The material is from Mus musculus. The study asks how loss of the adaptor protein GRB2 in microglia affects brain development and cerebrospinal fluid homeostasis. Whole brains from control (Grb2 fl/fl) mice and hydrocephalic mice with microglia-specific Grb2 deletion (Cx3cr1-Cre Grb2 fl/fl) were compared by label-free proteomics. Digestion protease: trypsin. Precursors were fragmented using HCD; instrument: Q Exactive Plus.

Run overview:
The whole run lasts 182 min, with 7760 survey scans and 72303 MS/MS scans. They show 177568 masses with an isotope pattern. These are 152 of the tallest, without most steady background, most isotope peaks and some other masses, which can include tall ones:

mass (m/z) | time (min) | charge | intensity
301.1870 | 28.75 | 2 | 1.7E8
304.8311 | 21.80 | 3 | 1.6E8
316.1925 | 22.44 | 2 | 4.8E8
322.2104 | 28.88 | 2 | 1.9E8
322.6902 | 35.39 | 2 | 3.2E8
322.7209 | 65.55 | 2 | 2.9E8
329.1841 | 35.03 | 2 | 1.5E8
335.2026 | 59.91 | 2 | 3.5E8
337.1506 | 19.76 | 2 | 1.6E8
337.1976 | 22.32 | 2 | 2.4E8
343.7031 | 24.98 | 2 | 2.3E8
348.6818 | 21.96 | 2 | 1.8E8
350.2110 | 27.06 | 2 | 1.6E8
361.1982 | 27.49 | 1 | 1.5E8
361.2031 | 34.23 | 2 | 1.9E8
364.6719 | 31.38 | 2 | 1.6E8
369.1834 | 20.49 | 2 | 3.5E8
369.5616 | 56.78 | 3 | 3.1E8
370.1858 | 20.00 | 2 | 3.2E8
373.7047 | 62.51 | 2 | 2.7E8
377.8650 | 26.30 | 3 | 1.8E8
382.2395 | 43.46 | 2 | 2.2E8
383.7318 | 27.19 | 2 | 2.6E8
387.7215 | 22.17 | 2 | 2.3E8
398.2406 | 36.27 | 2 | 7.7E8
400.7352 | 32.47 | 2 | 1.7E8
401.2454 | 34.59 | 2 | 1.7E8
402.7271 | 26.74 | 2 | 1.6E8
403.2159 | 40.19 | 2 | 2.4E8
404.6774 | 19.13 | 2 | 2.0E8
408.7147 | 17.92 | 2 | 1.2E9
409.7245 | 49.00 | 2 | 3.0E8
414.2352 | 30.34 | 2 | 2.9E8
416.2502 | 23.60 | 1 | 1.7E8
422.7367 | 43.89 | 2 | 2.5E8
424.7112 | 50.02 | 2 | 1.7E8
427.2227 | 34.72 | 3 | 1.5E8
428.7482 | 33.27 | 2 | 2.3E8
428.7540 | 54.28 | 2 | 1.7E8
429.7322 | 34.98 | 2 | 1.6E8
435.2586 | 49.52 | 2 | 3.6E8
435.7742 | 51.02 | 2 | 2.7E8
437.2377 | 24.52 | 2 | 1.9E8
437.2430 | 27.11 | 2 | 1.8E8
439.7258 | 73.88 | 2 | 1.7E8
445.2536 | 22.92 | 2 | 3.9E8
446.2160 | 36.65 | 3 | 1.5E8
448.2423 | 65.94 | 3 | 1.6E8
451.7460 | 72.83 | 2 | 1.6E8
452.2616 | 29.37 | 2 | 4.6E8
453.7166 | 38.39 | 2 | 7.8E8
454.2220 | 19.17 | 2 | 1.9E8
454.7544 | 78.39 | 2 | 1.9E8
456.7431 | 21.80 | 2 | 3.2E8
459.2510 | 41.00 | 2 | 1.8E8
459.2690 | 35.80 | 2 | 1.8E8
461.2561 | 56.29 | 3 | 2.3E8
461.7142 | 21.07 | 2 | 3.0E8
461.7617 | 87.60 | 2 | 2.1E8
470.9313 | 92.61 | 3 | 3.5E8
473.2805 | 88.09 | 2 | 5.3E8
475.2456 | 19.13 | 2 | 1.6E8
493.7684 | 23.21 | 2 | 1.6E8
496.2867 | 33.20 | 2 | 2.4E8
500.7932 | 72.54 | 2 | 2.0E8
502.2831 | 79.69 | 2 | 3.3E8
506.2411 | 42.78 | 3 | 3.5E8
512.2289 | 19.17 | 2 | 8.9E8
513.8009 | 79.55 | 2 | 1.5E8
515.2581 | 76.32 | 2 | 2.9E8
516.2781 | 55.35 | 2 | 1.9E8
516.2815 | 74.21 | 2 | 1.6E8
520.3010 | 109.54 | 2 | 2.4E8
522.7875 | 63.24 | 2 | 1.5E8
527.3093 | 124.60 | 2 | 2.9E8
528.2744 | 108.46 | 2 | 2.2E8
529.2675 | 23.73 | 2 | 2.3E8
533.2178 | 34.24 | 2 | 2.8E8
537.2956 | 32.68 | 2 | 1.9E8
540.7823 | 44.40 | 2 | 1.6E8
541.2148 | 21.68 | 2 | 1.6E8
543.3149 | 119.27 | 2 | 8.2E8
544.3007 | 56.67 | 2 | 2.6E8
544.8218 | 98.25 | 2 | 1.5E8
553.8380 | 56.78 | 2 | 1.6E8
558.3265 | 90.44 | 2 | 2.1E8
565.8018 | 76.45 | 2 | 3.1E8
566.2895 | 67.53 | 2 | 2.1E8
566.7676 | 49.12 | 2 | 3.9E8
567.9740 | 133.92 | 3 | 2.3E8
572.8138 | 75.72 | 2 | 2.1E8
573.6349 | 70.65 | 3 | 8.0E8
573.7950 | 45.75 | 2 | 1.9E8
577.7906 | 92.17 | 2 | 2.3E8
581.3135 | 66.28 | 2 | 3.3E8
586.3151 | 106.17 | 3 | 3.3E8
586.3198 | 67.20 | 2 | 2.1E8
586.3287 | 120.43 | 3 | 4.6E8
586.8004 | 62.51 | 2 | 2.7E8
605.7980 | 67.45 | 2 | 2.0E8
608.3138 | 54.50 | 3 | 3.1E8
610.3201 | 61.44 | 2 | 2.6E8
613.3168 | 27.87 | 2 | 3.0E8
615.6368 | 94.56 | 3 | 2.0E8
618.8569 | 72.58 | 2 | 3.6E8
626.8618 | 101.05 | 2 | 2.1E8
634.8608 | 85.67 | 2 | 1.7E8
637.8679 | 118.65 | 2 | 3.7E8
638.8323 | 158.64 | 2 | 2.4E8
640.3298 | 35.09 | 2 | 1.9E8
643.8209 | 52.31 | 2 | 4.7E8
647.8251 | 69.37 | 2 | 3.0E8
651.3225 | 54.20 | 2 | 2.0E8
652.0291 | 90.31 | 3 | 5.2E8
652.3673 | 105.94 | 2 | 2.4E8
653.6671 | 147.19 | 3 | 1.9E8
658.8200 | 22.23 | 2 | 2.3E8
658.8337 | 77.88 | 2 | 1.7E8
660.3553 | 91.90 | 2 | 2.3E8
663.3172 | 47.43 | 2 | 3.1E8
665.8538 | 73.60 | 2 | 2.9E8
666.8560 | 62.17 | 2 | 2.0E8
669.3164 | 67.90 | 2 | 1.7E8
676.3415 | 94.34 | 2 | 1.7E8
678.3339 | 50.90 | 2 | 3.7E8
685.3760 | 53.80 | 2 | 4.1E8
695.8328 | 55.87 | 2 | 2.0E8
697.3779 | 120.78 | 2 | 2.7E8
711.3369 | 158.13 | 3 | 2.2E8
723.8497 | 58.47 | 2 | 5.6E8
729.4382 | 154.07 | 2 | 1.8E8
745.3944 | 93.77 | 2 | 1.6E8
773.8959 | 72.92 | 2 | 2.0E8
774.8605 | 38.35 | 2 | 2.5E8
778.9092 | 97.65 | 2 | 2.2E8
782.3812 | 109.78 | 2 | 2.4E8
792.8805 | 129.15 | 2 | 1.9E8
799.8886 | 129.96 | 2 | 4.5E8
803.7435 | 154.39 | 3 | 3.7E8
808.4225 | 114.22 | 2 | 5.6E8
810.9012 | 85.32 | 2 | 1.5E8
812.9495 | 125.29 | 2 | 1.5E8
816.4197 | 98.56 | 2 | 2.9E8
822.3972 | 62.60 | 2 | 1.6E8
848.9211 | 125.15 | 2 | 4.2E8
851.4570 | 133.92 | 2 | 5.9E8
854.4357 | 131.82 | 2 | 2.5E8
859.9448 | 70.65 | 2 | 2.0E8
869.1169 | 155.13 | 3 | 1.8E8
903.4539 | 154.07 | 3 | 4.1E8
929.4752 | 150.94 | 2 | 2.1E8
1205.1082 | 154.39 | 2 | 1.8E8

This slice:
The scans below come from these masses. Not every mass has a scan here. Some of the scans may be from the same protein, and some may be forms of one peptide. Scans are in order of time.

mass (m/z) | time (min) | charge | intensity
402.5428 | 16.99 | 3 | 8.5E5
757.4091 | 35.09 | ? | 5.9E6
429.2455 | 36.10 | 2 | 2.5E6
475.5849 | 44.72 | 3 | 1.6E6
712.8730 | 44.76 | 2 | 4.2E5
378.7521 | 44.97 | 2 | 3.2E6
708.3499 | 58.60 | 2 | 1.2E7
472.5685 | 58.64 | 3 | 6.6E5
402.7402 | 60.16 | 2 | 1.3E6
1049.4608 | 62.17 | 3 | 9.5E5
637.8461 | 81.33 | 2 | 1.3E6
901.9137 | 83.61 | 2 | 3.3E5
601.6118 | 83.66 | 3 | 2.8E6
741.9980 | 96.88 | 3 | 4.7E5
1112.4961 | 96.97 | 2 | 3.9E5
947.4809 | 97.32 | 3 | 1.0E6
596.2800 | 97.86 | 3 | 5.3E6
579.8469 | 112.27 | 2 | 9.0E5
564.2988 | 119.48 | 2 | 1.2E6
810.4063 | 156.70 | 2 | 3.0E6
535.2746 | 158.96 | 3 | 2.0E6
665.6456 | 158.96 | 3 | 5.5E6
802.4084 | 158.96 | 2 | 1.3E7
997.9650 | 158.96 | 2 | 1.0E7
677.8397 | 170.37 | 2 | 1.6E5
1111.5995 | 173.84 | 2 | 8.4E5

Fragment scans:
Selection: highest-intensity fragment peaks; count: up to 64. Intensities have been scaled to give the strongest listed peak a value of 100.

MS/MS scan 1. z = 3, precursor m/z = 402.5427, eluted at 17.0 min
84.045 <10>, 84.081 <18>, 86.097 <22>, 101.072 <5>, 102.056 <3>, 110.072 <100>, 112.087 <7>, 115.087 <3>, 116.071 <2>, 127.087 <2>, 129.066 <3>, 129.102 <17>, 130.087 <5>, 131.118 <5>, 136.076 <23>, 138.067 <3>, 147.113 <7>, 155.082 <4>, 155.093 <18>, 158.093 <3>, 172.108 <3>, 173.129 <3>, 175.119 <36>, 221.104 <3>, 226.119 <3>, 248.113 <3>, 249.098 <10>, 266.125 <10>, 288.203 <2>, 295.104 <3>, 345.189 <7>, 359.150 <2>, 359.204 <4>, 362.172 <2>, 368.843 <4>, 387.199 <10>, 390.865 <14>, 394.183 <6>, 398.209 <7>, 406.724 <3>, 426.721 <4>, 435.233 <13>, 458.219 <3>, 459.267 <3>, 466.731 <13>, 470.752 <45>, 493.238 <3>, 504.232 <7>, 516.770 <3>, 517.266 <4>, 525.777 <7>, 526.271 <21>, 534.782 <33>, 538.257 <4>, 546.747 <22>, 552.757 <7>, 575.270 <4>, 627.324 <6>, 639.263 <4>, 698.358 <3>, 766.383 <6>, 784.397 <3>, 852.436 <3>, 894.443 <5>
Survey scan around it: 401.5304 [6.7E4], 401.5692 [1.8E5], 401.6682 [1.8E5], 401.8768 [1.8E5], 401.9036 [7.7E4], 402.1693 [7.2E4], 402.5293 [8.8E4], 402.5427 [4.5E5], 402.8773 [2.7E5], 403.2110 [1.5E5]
Fragment matches:
175.119	y1 +R
387.199	y3 +PD
406.724	y7^2
435.233	y8^2 +G
470.752	y9^2 +A
534.782	y10^2 +Q
266.125	b2 +HQ
394.183	b4 +AG
158.093	y1-17
526.271	y4-17
627.324	y5-17
698.358	y6-17
398.209	y7-17^2
852.436	y8-17
426.721	y8-17^2
525.777	y10-18^2
248.113	b2-18
249.098	b2-17
127.087	internal-GP-28
129.066	internal-AG
155.082	internal-GP
226.119	internal-AGP
84.045	immonium Q-17
101.072	immonium Q
110.072	immonium H
112.087	immonium R-17
Sequence: HQAGPATRPDR (high)

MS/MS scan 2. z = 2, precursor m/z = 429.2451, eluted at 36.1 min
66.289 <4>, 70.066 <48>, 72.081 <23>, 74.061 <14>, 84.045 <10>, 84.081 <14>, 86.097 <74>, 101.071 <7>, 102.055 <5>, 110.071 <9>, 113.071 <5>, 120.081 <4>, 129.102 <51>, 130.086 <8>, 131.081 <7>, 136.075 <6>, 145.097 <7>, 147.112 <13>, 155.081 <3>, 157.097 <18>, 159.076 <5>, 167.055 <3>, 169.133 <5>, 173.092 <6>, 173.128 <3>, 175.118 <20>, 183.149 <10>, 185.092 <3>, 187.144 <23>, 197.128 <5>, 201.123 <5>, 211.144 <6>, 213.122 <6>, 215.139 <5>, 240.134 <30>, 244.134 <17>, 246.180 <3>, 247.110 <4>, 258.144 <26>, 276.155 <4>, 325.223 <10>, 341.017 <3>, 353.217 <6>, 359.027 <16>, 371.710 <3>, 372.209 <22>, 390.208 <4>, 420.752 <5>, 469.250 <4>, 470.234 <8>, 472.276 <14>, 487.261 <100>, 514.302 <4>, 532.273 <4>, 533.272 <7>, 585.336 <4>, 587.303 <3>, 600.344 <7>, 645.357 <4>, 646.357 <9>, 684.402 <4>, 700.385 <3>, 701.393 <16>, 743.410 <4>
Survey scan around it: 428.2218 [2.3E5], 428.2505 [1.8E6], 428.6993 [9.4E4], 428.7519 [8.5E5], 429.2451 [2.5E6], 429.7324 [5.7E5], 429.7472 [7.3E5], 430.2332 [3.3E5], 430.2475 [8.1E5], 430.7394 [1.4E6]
Fragment matches:
175.118	y1 +R
390.208	y3 +SQ
487.261	y4 +P
244.134	y4^2
600.344	y5 +I
701.393	y6 +T
157.097	b2 +GV
258.144	b3 +T
469.250	y4-18
470.234	y4-17
240.134	b3-18
353.217	b4-18
129.102	a2
173.128	internal-VT-28
183.149	internal-IP-28
185.092	internal-PS
187.144	internal-TI-28
197.128	internal-TI-18
201.123	internal-VT
211.144	internal-IP
215.139	internal-TI
70.066	immonium P
72.081	immonium V
74.061	immonium T
84.045	immonium Q-17
86.097	immonium L/I
101.071	immonium Q
Sequence: GVTIPSQR (high)

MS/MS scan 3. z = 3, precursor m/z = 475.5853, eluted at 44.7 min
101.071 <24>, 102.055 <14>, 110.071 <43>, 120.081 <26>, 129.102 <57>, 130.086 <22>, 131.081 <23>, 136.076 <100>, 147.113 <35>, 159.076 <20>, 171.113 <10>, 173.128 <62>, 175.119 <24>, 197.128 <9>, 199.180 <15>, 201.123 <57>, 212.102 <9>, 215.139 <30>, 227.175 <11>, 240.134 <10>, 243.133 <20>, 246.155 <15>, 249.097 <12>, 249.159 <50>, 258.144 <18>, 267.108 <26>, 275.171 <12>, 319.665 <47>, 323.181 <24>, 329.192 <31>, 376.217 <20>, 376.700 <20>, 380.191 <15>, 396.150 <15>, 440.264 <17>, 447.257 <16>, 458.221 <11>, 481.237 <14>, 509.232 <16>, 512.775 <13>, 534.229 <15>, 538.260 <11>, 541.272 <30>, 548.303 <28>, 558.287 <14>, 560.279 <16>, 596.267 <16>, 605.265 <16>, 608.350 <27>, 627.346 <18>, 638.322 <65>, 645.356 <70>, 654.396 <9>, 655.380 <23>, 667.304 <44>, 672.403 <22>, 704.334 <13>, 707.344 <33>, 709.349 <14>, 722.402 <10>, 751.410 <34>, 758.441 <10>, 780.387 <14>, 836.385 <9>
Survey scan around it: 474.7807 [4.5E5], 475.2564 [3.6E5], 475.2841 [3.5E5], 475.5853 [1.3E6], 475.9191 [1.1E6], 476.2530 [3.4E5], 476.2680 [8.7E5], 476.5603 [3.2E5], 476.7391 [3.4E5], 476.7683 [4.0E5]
Fragment matches:
147.113	y1 +K
275.171	y2 +Q
376.217	y3 +T
447.257	y4 +A
548.303	y5 +T
645.356	y6 +P
323.181	y6^2
758.441	y7 +I
512.775	y9^2 +HE
159.076	b2 +AS
538.260	b5 +IEH
667.304	b6 +E
780.387	b7 +I
129.102	y1-18
130.086	y1-17
258.144	y2-17
627.346	y6-18
131.081	a2
380.191	internal-IEH
396.150	internal-EHE
509.232	internal-IEHE
101.071	immonium Q
102.055	immonium E
110.071	immonium H
Sequence: ASIEHEIPTATQK (high)

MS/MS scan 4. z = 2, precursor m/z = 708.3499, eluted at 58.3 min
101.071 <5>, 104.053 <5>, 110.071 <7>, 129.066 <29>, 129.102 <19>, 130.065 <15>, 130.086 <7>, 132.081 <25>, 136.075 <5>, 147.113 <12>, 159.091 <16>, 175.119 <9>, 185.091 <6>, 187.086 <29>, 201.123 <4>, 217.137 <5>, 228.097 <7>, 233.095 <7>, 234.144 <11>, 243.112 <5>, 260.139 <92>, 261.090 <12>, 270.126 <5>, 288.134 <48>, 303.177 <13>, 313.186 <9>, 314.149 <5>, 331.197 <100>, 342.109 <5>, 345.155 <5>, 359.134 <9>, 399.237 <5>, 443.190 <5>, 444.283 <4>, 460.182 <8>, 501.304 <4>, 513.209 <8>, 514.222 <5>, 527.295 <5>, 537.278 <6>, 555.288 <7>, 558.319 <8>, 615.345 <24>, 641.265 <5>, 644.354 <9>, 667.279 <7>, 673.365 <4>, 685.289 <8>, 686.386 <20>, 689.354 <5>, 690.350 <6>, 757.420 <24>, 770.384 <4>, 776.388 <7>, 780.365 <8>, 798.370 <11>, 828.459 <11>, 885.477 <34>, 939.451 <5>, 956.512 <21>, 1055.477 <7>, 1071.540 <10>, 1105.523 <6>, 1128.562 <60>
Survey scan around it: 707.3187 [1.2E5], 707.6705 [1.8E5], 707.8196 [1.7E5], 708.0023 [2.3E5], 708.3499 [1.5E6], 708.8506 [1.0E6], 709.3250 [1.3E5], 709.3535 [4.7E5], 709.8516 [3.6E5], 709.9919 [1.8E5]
Fragment matches:
147.113	y1 +K
234.144	y2 +S
331.197	y3 +P
444.283	y4 +I
501.304	y5 +G
558.319	y6 +G
615.345	y7 +G
686.386	y8 +A
757.420	y9 +A
828.459	y10 +A
885.477	y11 +G
956.512	y12 +A
1071.540	y13 +D
1128.562	y14 +G
288.134	b2 +TW
345.155	b3 +G
460.182	b4 +D
129.102	y1-18
130.086	y1-17
313.186	y3-18
270.126	b2-18
513.209	b5-18
641.265	b7-18
260.139	a2
101.071	internal-AG-28
129.066	internal-AG
185.091	internal-PS
359.134	internal-WGD
159.091	immonium W
Sequence: TWGDAGAAAGGGIPSK (high)

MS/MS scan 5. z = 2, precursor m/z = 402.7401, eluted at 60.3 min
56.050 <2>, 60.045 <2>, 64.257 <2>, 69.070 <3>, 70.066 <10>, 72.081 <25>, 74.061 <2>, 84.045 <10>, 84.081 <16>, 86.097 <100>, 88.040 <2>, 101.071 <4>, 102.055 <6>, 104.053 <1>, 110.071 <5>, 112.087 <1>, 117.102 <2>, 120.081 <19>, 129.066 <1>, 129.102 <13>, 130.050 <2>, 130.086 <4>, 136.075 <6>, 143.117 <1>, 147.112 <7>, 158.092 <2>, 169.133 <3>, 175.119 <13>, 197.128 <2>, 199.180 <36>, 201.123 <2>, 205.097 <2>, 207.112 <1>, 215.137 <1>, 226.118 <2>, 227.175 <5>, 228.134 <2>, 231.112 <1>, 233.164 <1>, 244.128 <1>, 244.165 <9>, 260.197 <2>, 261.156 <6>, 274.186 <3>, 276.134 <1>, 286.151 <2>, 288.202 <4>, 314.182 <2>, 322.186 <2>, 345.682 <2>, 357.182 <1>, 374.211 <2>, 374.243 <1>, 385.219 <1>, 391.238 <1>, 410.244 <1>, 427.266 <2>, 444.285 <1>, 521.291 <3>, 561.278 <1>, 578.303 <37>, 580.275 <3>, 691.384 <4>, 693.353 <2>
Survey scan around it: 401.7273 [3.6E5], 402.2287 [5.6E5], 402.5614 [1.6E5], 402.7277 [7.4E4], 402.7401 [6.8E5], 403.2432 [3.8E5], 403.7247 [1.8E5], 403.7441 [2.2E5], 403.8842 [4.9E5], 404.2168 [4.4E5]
Fragment matches:
175.119	y1 +R
374.211	y3 +AQ
578.303	y5 +GF
691.384	y6 +I
227.175	b2 +LI
158.092	y1-17
286.151	y2-17
357.182	y3-17
561.278	y5-17
199.180	a2
205.097	internal-GF
276.134	internal-GFA
84.045	immonium Q-17
86.097	immonium L/I
101.071	immonium Q
112.087	immonium R-17
120.081	immonium F
Sequence: LIGFAQR (high)

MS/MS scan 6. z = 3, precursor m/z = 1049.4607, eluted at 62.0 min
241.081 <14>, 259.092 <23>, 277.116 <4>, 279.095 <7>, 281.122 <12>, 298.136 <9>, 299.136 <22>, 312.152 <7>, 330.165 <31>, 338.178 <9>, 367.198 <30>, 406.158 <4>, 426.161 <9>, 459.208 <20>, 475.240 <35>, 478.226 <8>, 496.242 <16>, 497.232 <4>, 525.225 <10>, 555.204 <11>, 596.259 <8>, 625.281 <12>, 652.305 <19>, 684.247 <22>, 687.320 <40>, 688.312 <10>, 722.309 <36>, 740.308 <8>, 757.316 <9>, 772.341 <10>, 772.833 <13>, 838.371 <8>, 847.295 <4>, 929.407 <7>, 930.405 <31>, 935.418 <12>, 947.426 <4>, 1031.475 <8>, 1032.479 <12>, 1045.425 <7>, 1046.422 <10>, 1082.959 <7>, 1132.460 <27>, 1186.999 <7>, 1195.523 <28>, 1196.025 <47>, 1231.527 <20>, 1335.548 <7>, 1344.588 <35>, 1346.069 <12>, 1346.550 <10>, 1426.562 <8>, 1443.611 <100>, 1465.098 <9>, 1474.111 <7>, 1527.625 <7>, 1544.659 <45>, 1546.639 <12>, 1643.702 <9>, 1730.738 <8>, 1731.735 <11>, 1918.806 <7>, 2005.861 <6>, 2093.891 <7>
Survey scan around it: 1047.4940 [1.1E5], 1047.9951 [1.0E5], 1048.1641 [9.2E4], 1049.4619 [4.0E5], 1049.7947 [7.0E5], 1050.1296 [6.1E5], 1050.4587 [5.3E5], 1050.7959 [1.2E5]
Fragment matches:
338.178	y2 +YR
475.240	y3 +H
687.320	y5 +PD
930.405	y7 +NE
1045.425	y8 +D
1132.460	y9 +S
1231.527	y10 +V
1346.550	y11 +D
1443.611	y12 +P
722.309	y12^2
1544.659	y13 +T
772.833	y13^2
1643.702	y14 +V
1730.738	y15 +S
1918.806	y17 +ST
2005.861	y18 +S
1195.523	y22^2
1344.588	y25^2 +PSN
330.165	b3 +TVE
459.208	b4 +E
1426.562	y12-17
1527.625	y13-17
1186.999	y22-17^2
1465.098	y27-17^2
312.152	b3-18
625.281	b6-18
740.308	b7-17
241.081	internal-EE-18
259.092	internal-EE
281.122	internal-PSN-18
298.136	internal-PEA
299.136	internal-PSN
525.225	internal-PSNPE
1046.422	y8 13C
1196.025	y22^2 13C
1731.735	y15 13C
Sequence: TVEEPSNPEASSSTSVTPDVSDNEPDHYR (high)

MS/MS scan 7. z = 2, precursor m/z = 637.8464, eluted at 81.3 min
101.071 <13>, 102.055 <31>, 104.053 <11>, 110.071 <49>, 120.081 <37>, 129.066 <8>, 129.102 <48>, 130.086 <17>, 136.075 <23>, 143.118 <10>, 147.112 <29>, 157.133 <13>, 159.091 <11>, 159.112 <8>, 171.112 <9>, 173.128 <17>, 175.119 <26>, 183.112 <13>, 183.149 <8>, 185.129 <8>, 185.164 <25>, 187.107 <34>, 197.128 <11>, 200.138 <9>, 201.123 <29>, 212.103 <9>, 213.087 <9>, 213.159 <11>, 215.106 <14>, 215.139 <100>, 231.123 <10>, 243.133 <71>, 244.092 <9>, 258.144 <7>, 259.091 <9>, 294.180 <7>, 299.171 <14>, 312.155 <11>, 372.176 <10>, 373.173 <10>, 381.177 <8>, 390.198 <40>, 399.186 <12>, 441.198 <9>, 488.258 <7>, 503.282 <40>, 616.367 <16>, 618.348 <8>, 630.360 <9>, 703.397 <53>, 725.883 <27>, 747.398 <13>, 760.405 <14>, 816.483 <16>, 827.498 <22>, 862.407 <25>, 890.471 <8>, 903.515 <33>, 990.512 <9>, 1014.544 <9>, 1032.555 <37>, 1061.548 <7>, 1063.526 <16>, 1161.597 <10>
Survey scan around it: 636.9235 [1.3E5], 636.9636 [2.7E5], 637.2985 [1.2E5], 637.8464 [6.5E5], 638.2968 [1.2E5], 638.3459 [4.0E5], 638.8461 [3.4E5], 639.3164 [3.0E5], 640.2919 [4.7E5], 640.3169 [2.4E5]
Fragment matches:
147.112	y1 +K
390.198	y3 +NE
503.282	y4 +I
616.367	y5 +I
703.397	y6 +S
816.483	y7 +L
903.515	y8 +S
1032.555	y9 +E
1161.597	y10 +E
243.133	b2 +LE
372.176	b3 +E
129.102	y1-18
130.086	y1-17
258.144	y2-18
373.173	y3-17
1014.544	y9-18
441.198	b4-18
215.139	a2
173.128	internal-SL-28
183.112	internal-SL-18
201.123	internal-SL
244.092	internal-NE
259.091	internal-EE
102.055	immonium E
Sequence: LEESLSIINEK (high)

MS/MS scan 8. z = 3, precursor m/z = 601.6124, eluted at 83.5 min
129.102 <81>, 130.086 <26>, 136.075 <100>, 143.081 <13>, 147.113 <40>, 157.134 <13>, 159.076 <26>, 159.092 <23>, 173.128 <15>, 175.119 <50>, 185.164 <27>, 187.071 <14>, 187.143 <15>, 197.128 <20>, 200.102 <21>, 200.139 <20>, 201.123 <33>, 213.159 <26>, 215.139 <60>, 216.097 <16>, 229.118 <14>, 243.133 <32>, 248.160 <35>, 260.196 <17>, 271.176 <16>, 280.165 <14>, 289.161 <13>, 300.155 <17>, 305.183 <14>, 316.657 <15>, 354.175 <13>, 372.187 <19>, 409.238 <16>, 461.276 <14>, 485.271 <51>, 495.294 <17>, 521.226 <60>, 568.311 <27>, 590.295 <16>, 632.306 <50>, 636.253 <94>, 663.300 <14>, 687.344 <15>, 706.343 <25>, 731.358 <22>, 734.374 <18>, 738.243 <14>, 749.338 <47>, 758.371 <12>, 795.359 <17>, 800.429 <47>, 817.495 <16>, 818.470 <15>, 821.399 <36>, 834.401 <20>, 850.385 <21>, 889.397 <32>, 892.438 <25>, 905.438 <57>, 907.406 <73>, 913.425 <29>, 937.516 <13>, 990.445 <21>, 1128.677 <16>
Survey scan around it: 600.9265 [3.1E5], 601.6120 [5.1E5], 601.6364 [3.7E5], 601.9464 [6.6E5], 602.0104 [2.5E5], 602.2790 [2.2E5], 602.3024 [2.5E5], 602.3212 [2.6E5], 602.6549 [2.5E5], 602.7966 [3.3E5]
Fragment matches:
175.119	y1 +R
521.226	y3 +C[Carbamidomethyl]W
636.253	y4 +D
749.338	y5 +L
850.385	y6 +T
907.406	y7 +G
372.187	b4
485.271	b5 +I
632.306	b6 +M[Oxidation]
316.657	b6^2
889.397	y7-18
990.445	y8-18
354.175	b4-18
568.311	b6-64
300.155	internal-ADI
136.075	immonium Y
159.092	immonium W
Sequence: KGADIM[Oxidation]YTGTLDC[Carbamidomethyl]WR (high)

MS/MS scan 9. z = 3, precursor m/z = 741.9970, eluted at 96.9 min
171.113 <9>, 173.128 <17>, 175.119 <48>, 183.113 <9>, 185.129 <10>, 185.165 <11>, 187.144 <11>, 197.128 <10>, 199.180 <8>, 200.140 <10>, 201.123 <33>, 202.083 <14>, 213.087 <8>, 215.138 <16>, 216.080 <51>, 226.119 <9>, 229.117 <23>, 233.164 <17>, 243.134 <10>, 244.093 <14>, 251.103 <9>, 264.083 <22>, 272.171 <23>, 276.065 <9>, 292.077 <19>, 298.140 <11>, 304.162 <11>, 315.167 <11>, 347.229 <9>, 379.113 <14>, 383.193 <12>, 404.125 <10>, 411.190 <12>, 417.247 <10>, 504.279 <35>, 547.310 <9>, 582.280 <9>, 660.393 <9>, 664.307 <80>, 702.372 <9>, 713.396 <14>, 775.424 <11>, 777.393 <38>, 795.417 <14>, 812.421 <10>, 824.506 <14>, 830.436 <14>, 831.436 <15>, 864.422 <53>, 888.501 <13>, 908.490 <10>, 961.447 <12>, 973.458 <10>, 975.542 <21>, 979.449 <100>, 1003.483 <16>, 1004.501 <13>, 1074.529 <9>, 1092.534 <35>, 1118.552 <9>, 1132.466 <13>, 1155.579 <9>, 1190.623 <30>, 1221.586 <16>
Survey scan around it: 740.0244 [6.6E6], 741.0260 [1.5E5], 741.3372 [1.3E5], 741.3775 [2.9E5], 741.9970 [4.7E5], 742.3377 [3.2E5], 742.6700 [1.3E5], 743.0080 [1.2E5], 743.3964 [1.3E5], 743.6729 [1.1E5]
Fragment matches:
175.119	y1 +R
304.162	y2 +E
417.247	y3 +I
504.279	y4 +S
664.307	y5 +C[Carbamidomethyl]
777.393	y6 +I
864.422	y7 +S
979.449	y8 +D
1092.534	y9 +I
1221.586	y10 +E
229.117	b2 +VE
1132.466	b10
961.447	y8-18
1074.529	y9-18
582.280	b6-18
201.123	a2
315.167	a3
215.138	internal-EI-28
243.134	internal-EI
244.093	internal-EN
276.065	internal-C[Carbamidomethyl]D
404.125	internal-C[Carbamidomethyl]DQ
Sequence: VENGSLC[Carbamidomethyl]DQEIDSIC[Carbamidomethyl]SIER (high)
Probable second peptide in the scan: C[Carbamidomethyl]MSQSLDLSELAK (2+), giving b2 292.077, b3 379.113, y5 547.310, y6 660.393, y7 775.424, y8 888.501, y11 1190.623

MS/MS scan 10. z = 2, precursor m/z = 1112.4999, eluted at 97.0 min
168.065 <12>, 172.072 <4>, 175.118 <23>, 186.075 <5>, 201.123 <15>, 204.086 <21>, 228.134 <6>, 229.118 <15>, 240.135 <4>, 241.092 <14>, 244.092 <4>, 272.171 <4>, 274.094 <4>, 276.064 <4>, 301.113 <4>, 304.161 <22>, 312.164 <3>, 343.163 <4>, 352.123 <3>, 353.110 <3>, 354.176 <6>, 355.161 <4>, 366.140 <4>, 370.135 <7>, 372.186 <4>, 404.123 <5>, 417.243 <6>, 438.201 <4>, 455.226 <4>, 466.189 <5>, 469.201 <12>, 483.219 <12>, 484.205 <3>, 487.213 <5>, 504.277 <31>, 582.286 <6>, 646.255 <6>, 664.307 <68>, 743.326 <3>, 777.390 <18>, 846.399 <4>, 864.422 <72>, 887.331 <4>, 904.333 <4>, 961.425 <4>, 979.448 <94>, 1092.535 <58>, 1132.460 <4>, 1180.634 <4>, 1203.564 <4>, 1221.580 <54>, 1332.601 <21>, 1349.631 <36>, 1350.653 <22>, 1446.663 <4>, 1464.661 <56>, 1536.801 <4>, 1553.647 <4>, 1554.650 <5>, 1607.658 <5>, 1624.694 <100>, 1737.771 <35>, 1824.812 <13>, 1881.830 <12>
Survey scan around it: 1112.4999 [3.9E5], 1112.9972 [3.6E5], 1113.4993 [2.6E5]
The same neutral mass as scan 9, at another charge and at about the same time. Recurring here: scan 9's y3, y4, y5, y6, y7, y8, y9 and y10.
Fragment matches:
175.118	y1 +R
304.161	y2 +E
417.243	y3 +I
504.277	y4 +S
664.307	y5 +C[Carbamidomethyl]
777.390	y6 +I
864.422	y7 +S
979.448	y8 +D
1092.535	y9 +I
1221.580	y10 +E
1349.631	y11 +Q
1464.661	y12 +D
1624.694	y13 +C[Carbamidomethyl]
1737.771	y14 +L
1824.812	y15 +S
1881.830	y16 +G
229.118	b2 +VE
343.163	b3 +N
487.213	b5 +GS
1132.460	b10
1203.564	y10-18
1332.601	y11-17
1446.663	y12-18
1607.658	y13-17
469.201	b5-18
582.286	b6-18
201.123	a2
172.072	internal-NG
244.092	internal-EN
276.064	internal-C[Carbamidomethyl]D
301.113	internal-ENG
372.186	internal-NGSL
404.123	internal-C[Carbamidomethyl]DQ
Sequence: VENGSLC[Carbamidomethyl]DQEIDSIC[Carbamidomethyl]SIER (high)

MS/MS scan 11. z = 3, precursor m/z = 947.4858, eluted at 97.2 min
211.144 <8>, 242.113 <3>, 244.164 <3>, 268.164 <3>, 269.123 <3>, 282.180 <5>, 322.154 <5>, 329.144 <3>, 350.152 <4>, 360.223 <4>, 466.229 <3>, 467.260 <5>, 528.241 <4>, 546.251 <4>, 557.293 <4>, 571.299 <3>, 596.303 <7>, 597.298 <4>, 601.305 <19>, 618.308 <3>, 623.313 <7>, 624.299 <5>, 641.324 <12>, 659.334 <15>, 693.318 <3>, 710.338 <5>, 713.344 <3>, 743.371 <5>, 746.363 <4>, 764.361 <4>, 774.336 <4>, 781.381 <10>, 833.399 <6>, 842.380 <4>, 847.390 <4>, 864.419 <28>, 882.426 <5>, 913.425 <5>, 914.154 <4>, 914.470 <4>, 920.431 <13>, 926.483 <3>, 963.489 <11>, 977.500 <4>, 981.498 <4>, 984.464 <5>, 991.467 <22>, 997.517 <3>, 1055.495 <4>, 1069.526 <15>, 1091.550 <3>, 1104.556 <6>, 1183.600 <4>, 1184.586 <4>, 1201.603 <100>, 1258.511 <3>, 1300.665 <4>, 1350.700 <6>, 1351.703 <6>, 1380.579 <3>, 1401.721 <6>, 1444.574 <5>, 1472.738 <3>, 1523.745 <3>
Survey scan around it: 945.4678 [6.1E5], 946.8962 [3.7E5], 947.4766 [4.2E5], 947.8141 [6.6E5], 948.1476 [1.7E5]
Fragment matches:
360.223	y4
618.308	y6 +EE
746.363	y7 +Q
833.399	y8 +S
920.431	y9 +S
991.467	y10 +A
1104.556	y11 +I
1201.603	y12 +P
601.305	y12^2
1300.665	y13 +V
1401.721	y14 +T
1091.550	y22^2
546.251	b6
659.334	b7 +L
926.483	b10 +PGL
1183.600	y12-18
1184.586	y12-17
242.113	b3-18
329.144	b4-18
528.241	b6-18
641.324	b7-18
211.144	internal-LP
268.164	internal-LPG
282.180	internal-PIA
467.260	internal-PGLAQ
596.303	internal-PGLAQE
Sequence: GTTSAQLPGLAQENATVPIASSQEEAAAK (fairly high)

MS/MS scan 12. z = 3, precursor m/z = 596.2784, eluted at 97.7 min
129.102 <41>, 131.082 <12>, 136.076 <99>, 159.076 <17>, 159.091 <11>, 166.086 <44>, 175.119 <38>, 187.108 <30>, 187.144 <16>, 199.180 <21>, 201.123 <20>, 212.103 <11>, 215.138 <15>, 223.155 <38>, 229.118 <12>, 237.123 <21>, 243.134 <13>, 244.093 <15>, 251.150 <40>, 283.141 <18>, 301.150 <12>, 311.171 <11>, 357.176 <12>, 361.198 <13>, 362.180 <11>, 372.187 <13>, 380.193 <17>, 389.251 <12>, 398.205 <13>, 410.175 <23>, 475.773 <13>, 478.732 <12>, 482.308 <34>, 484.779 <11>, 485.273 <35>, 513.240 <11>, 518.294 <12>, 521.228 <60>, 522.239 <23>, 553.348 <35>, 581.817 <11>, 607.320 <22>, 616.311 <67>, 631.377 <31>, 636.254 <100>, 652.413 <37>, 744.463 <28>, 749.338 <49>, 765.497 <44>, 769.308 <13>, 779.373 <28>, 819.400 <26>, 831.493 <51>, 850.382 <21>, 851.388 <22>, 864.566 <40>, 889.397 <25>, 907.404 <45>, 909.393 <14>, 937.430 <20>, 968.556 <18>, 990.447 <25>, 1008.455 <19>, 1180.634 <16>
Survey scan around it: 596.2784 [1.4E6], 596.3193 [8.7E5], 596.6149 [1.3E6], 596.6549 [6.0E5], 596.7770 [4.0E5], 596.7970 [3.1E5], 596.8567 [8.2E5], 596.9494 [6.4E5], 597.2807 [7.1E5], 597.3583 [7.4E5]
Relative to scan 8, this peptide measures about 16.00 Da lighter. The peaks in common include that scan's b4, b5, y1, y3, y4, y5, y6 and y7. Shifted by that mass: scan 8's b6 to 616.311.
Fragment matches:
175.119	y1 +R
361.198	y2 +W
521.228	y3 +C[Carbamidomethyl]
636.254	y4 +D
749.338	y5 +L
850.382	y6 +T
907.404	y7 +G
1008.455	y8 +T
372.187	b4
485.273	b5 +I
616.311	b6 +M
779.373	b7 +Y
889.397	y7-18
990.447	y8-18
244.093	internal-GAD
357.176	internal-GADI
136.076	immonium Y
159.091	immonium W
851.388	y6 13C
Sequence: KGADIMYTGTLDC[Carbamidomethyl]WR (high)
Probable second peptide in the scan: HLEINPDHSIIETLR (3+), giving b2 251.150, b3 380.193, y3 389.251, y4 518.294, b5 607.320, y5 631.377, y6 744.463, b7 819.400, y7 831.493, y8 968.556, y10 1180.634

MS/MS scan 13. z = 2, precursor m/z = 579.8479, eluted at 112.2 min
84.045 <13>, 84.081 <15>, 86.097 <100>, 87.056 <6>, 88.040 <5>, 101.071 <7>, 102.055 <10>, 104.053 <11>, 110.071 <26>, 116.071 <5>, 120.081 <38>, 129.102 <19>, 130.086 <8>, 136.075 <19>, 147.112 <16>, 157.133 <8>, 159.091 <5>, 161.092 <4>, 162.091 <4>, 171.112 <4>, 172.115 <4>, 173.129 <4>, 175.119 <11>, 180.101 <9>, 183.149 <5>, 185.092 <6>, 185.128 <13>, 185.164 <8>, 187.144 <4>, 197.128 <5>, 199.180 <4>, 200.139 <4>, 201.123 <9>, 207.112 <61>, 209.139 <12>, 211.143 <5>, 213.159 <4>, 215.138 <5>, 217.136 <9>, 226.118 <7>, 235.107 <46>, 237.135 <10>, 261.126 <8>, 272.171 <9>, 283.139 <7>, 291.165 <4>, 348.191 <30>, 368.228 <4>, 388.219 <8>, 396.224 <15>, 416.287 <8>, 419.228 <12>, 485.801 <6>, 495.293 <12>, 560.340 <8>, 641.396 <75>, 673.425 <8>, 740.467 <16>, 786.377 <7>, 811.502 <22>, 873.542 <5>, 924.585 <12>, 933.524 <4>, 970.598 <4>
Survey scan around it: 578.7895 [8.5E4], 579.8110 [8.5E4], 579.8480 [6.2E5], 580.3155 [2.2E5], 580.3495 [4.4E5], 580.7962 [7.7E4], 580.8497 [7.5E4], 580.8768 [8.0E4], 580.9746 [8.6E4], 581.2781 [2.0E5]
Fragment matches:
147.112	y1 +K
416.287	y4 +GLV
641.396	y6 +PQ
740.467	y7 +V
811.502	y8 +A
924.585	y9 +L
235.107	b2 +SF
348.191	b3 +L
419.228	b4 +A
129.102	y1-18
130.086	y1-17
207.112	a2
157.133	internal-LA-28
171.112	internal-AV
185.128	internal-LA
185.164	internal-LV-28
197.128	internal-VP
213.159	internal-LV
226.118	internal-PQ
283.139	internal-PQG
396.224	internal-AVPQ
495.293	internal-PQGLV
84.045	immonium Q-17
84.081	immonium K-17
86.097	immonium L/I
101.071	immonium Q
120.081	immonium F
Sequence: SFLAVPQGLVK (high)

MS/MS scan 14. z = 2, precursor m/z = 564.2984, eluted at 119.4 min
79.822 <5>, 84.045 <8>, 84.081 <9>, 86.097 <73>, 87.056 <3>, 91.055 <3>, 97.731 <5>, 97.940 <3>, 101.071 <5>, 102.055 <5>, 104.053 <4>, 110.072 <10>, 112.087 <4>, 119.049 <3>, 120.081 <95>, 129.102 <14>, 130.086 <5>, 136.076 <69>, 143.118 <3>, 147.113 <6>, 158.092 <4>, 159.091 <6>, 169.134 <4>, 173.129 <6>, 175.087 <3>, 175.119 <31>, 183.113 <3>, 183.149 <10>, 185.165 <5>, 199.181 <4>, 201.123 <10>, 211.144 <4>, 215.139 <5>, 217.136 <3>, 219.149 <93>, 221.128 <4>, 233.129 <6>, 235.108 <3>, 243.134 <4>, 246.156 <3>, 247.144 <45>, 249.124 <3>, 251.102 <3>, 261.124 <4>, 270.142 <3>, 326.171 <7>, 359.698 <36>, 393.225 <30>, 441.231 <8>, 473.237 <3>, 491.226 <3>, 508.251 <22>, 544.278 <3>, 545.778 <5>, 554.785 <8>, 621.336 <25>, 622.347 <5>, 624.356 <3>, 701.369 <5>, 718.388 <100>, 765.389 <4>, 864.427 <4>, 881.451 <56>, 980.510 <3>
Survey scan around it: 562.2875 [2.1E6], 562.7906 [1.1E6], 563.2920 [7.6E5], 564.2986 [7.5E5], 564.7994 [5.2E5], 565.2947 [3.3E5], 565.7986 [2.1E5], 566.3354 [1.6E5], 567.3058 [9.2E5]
Fragment matches:
175.119	y1 +R
246.156	y2 +A
393.225	y3 +F
508.251	y4 +D
621.336	y5 +L
718.388	y6 +P
359.698	y6^2
881.451	y7 +Y
441.231	y7^2
247.144	b2 +FV
158.092	y1-17
491.226	y4-17
701.369	y6-17
864.427	b7-18
219.149	a2
183.149	internal-PL-28
211.144	internal-PL
233.129	internal-YP-28
261.124	internal-YP
326.171	internal-PLD
473.237	internal-PLDF
544.278	internal-PLDFA
86.097	immonium L/I
112.087	immonium R-17
120.081	immonium F
136.076	immonium Y
Sequence: FVYPLDFAR (high)

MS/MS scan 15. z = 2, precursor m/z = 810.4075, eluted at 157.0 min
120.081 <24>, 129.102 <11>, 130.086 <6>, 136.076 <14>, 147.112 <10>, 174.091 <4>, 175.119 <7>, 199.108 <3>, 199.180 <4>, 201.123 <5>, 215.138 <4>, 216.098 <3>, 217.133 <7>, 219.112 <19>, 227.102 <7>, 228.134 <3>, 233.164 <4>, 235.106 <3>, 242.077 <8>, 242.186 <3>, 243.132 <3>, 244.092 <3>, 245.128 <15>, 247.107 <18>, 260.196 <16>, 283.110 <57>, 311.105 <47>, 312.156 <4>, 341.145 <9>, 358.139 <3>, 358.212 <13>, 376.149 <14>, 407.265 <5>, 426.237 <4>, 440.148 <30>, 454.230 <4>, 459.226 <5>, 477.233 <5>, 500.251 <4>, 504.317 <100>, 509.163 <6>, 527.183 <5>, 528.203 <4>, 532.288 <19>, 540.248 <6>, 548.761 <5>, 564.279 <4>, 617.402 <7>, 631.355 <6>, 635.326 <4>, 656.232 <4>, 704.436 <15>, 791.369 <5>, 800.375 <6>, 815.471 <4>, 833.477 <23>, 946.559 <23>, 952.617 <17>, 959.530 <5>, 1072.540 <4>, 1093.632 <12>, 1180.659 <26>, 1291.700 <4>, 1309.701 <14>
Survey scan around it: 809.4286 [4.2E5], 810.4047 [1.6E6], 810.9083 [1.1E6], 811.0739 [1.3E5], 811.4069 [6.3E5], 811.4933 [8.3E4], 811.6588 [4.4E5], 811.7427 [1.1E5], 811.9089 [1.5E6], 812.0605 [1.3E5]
Fragment matches:
147.112	y1 +K
260.196	y2 +L
407.265	y3 +F
504.317	y4 +P
617.402	y5 +L
704.436	y6 +S
833.477	y7 +E
946.559	y8 +I
1093.632	y9 +F
1180.659	y10 +S
1309.701	y11 +E
311.105	b2 +M[Oxidation]Y
440.148	b3 +E
527.183	b4 +S
129.102	y1-18
130.086	y1-17
242.186	y2-18
815.471	y7-18
1291.700	y11-18
247.107	b2-64
376.149	b3-64
656.232	b5-18
283.110	a2
201.123	internal-SL
215.138	internal-IE-28
217.133	internal-PF-28
235.106	internal-SF
243.132	internal-IE
245.128	internal-PF
358.212	internal-LPF
477.233	internal-ESFI
120.081	immonium F
136.076	immonium Y
Sequence: M[Oxidation]YESFIESLPFLK (high)

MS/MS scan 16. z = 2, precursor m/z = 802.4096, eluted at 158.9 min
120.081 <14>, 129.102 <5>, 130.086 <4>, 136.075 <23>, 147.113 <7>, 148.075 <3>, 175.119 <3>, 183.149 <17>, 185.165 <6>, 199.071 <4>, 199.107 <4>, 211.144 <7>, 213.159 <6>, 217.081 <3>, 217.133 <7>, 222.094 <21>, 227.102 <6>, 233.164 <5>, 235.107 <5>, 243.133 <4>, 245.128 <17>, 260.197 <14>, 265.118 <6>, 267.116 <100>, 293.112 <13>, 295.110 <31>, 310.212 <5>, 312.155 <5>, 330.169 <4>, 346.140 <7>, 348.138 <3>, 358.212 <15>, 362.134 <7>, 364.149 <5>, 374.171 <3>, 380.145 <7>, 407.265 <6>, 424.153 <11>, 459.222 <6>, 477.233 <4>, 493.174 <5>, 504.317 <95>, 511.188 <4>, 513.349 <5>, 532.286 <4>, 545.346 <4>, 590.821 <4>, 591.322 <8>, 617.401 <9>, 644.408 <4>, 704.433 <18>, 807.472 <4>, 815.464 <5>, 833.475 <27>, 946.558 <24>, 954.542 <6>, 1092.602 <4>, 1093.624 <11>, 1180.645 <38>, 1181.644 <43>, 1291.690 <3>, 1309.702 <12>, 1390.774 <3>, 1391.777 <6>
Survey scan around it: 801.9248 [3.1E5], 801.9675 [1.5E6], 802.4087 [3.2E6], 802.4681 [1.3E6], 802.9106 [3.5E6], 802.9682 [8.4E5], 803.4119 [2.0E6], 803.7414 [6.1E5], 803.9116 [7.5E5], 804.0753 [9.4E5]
Relative to scan 15, this peptide measures about 16.00 Da lighter. Shared peaks include that scan's y3, y4, y5, y6, y7, y8, y9 and y11. Moved by the same mass: that scan's b2 to 295.110, b3 to 424.153, b4 to 511.188.
Fragment matches:
147.113	y1 +K
260.197	y2 +L
407.265	y3 +F
504.317	y4 +P
617.401	y5 +L
704.433	y6 +S
833.475	y7 +E
946.558	y8 +I
1093.624	y9 +F
1309.702	y11 +ES
295.110	b2 +MY
424.153	b3 +E
511.188	b4 +S
129.102	y1-18
130.086	y1-17
815.464	y7-18
1291.690	y11-18
493.174	b4-18
267.116	a2
183.149	internal-LP-28
199.071	internal-ES-18
211.144	internal-LP
217.081	internal-ES
217.133	internal-PF-28
235.107	internal-SF
243.133	internal-IE
245.128	internal-PF
265.118	internal-YE-28
293.112	internal-YE
346.140	internal-ESF-18
358.212	internal-LPF
362.134	internal-YES-18
364.149	internal-ESF
380.145	internal-YES
477.233	internal-ESFI
120.081	immonium F
136.075	immonium Y
Sequence: MYESFIESLPFLK (high)
Probable second peptide in the scan: VLPIPEFYVGSILR (2+), giving y1 175.119, b2 213.159, b3 310.212, y6 644.408, y7 807.472, y8 954.542, y12 1390.774

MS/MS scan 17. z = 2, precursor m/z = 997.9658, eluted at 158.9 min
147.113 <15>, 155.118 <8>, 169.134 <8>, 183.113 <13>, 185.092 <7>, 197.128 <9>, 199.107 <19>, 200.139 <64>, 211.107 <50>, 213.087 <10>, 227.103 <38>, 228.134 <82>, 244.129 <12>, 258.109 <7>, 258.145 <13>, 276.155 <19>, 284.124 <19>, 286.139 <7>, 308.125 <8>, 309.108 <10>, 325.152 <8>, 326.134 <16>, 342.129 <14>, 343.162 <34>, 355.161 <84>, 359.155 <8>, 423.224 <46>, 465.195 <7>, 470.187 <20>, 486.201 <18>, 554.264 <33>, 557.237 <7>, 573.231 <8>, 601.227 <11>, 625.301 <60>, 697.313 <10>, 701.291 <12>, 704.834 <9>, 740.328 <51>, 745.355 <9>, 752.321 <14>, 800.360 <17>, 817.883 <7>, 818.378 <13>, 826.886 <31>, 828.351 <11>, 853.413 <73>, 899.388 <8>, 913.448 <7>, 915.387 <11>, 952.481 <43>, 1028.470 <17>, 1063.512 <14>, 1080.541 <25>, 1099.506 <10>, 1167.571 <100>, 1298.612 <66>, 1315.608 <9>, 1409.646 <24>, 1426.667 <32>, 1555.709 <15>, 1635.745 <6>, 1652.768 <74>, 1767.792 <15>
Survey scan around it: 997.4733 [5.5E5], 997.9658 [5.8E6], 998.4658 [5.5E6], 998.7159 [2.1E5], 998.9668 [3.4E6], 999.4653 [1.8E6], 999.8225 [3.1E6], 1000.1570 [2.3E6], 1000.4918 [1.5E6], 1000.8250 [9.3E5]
Fragment matches:
147.113	y1 +K
276.155	y2 +E
423.224	y3 +F
554.264	y4 +M
625.301	y5 +A
740.328	y6 +D
853.413	y7 +L
952.481	y8 +V
1080.541	y9 +Q
1167.571	y10 +S
1298.612	y11 +M
1426.667	y12 +Q
1555.709	y13 +E
1652.768	y14 +P
826.886	y14^2
1767.792	y15 +D
228.134	b2 +NL
343.162	b3 +D
697.313	b6 +PEQ
828.351	b7 +M
915.387	b8 +S
258.145	y2-18
1063.512	y9-17
1409.646	y12-17
704.834	y12-18^2
1635.745	y14-17
817.883	y14-18^2
818.378	y14-17^2
211.107	b2-17
325.152	b3-18
326.134	b3-17
200.139	a2
800.360	a7
185.092	internal-DP-28
199.107	internal-PE-28
213.087	internal-DP
227.103	internal-PE
258.109	internal-EQ
342.129	internal-DPE
355.161	internal-PEQ
470.187	internal-DPEQ
486.201	internal-PEQM
573.231	internal-PEQMS
701.291	internal-PEQMSQ
Sequence: NLDPEQMSQVLDAMFEK (high)

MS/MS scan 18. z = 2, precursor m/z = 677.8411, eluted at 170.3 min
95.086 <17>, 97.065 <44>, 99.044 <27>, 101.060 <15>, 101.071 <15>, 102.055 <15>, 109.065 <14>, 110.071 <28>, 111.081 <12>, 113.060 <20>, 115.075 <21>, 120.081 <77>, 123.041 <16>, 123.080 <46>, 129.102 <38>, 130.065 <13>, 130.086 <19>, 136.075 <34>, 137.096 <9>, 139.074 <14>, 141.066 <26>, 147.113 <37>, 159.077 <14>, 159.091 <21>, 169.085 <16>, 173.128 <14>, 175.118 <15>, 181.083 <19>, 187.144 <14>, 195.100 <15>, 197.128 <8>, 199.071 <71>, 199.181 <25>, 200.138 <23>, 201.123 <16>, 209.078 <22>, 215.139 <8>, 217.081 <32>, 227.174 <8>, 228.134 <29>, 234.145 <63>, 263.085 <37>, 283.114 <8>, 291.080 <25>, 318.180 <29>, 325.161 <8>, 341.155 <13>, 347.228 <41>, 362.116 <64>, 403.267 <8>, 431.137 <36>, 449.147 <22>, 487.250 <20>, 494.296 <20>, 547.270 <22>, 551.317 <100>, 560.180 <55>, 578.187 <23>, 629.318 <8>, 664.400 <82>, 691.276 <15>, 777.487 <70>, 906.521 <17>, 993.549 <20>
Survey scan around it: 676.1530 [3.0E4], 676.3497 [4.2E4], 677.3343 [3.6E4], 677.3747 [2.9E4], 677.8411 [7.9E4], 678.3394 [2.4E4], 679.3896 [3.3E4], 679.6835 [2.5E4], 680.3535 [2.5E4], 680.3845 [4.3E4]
Fragment matches:
147.113	y1 +K
234.145	y2 +S
347.228	y3 +L
494.296	y4 +F
551.317	y5 +G
664.400	y6 +I
777.487	y7 +I
906.521	y8 +E
993.549	y9 +S
291.080	b2 +C[Pyro-carbamidomethyl]F
362.116	b3 +A
449.147	b4 +S
578.187	b5 +E
691.276	b6 +I
129.102	y1-18
130.086	y1-17
431.137	b4-18
560.180	b5-18
263.085	a2
141.066	internal-AS-18
159.077	internal-AS
173.128	internal-LS-28
199.071	internal-SE-18
199.181	internal-II-28
201.123	internal-LS
217.081	internal-SE
227.174	internal-II
318.180	internal-IGF
102.055	immonium E
120.081	immonium F
Sequence: C[Pyro-carbamidomethyl]FASEIIGFLSK (medium)

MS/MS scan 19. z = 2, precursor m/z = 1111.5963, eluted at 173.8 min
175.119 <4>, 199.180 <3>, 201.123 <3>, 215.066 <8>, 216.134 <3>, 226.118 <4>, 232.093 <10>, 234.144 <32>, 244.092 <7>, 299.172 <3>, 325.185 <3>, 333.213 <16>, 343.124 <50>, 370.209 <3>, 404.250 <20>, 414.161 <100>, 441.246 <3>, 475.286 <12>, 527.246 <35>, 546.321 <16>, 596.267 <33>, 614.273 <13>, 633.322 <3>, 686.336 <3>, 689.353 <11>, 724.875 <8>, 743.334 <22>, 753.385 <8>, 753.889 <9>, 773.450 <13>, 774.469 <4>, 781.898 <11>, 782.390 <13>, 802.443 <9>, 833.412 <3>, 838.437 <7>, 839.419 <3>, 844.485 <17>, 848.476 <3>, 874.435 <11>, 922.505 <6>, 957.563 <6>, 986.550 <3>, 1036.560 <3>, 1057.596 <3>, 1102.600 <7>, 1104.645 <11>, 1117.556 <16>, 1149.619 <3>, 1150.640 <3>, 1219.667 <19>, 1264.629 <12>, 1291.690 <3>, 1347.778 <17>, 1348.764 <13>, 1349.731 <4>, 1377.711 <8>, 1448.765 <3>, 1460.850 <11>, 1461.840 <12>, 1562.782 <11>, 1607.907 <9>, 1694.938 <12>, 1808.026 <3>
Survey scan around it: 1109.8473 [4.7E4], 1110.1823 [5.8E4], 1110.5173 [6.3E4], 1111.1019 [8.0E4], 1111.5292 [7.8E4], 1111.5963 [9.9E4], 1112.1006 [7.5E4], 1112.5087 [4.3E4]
Fragment matches:
234.144	y2 +SK
333.213	y3 +V
404.250	y4 +A
475.286	y5 +A
546.321	y6 +A
773.450	y9 +GGI
844.485	y10 +A
957.563	y11 +L
1104.645	y12 +F
1219.667	y13 +D
1347.778	y14 +K
1460.850	y15 +L
1607.907	y16 +F
1694.938	y17 +S
1808.026	y18 +L
633.322	b11^2
753.889	b14^2 +LAG
782.390	b15^2 +G
216.134	y2-18
1102.600	parent-18^2
299.172	internal-LAGG
Sequence: [Carbamyl]-GDQALSFLKDFLAGGIAAAVSK (medium)

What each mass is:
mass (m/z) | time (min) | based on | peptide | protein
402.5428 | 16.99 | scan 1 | HQAGPATRPDR | Shisa7
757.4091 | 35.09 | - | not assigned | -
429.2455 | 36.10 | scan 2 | GVTIPSQR | Pten
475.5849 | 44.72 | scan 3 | ASIEHEIPTATQK | Ppp1r21
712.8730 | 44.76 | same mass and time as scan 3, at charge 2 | ASIEHEIPTATQK | Ppp1r21
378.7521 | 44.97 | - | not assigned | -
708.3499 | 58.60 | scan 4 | TWGDAGAAAGGGIPSK | Prkar2b
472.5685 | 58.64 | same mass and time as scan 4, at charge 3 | TWGDAGAAAGGGIPSK | Prkar2b
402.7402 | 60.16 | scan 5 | LIGFAQR | Clcn4
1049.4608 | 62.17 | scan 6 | TVEEPSNPEASSSTSVTPDVSDNEPDHYR | Pten
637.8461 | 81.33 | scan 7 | LEESLSIINEK | Ppp1r21
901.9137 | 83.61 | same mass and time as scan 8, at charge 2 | KGADIM[Oxidation]YTGTLDC[Carbamidomethyl]WR | Slc25a4
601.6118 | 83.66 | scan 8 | KGADIM[Oxidation]YTGTLDC[Carbamidomethyl]WR | Slc25a4
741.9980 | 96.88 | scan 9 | VENGSLC[Carbamidomethyl]DQEIDSIC[Carbamidomethyl]SIER | Pten
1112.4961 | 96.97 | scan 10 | VENGSLC[Carbamidomethyl]DQEIDSIC[Carbamidomethyl]SIER | Pten
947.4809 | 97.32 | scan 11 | GTTSAQLPGLAQENATVPIASSQEEAAAK | Ppp1r21
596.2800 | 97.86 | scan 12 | KGADIMYTGTLDC[Carbamidomethyl]WR | Slc25a4
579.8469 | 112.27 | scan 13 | SFLAVPQGLVK | Glmn
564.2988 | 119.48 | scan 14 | FVYPLDFAR | Slc25a4 (or a close relative)
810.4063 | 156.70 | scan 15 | M[Oxidation]YESFIESLPFLK | Prkar2b
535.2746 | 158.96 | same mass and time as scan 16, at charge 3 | MYESFIESLPFLK | Prkar2b
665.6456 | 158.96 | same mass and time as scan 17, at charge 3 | NLDPEQMSQVLDAMFEK | Prkar2b
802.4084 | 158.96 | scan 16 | MYESFIESLPFLK | Prkar2b
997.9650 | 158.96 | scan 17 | NLDPEQMSQVLDAMFEK | Prkar2b
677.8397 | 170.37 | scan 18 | C[Pyro-carbamidomethyl]FASEIIGFLSK (uncertain) | Glmn, if the peptide is right
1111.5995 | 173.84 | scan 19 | [Carbamyl]-GDQALSFLKDFLAGGIAAAVSK (uncertain) | Slc25a4, if the peptide is right

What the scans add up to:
- Scans 2, 6, 9 and 10: 3 peptides of Phosphatidylinositol 3,4,5-trisphosphate 3-phosphatase and dual-specificity protein phosphatase PTEN (Pten, O08586). These scans cover residues 165-172, 290-308 and 350-378 of its 403 residues.
- Scans 3, 7 and 11: 3 peptides of Protein phosphatase 1 regulatory subunit 21 (Ppp1r21, Q3TDD9). These scans cover residues 215-225, 449-461 and 606-634 of its 780 residues.
- Scans 4, 15, 16 and 17: 3 peptides of cAMP-dependent protein kinase type II-beta regulatory subunit (Prkar2b, P31324). These scans cover residues 57-72, 155-171 and 264-276 of its 416 residues.
- Scans 8, 12 and 14: 2 peptides of ADP/ATP translocase 1 (Slc25a4, P48962). These scans cover residues 130-138 and 245-259 of its 298 residues. 1 of the peptides could also come from a close relative. Scan 19 may belong here too.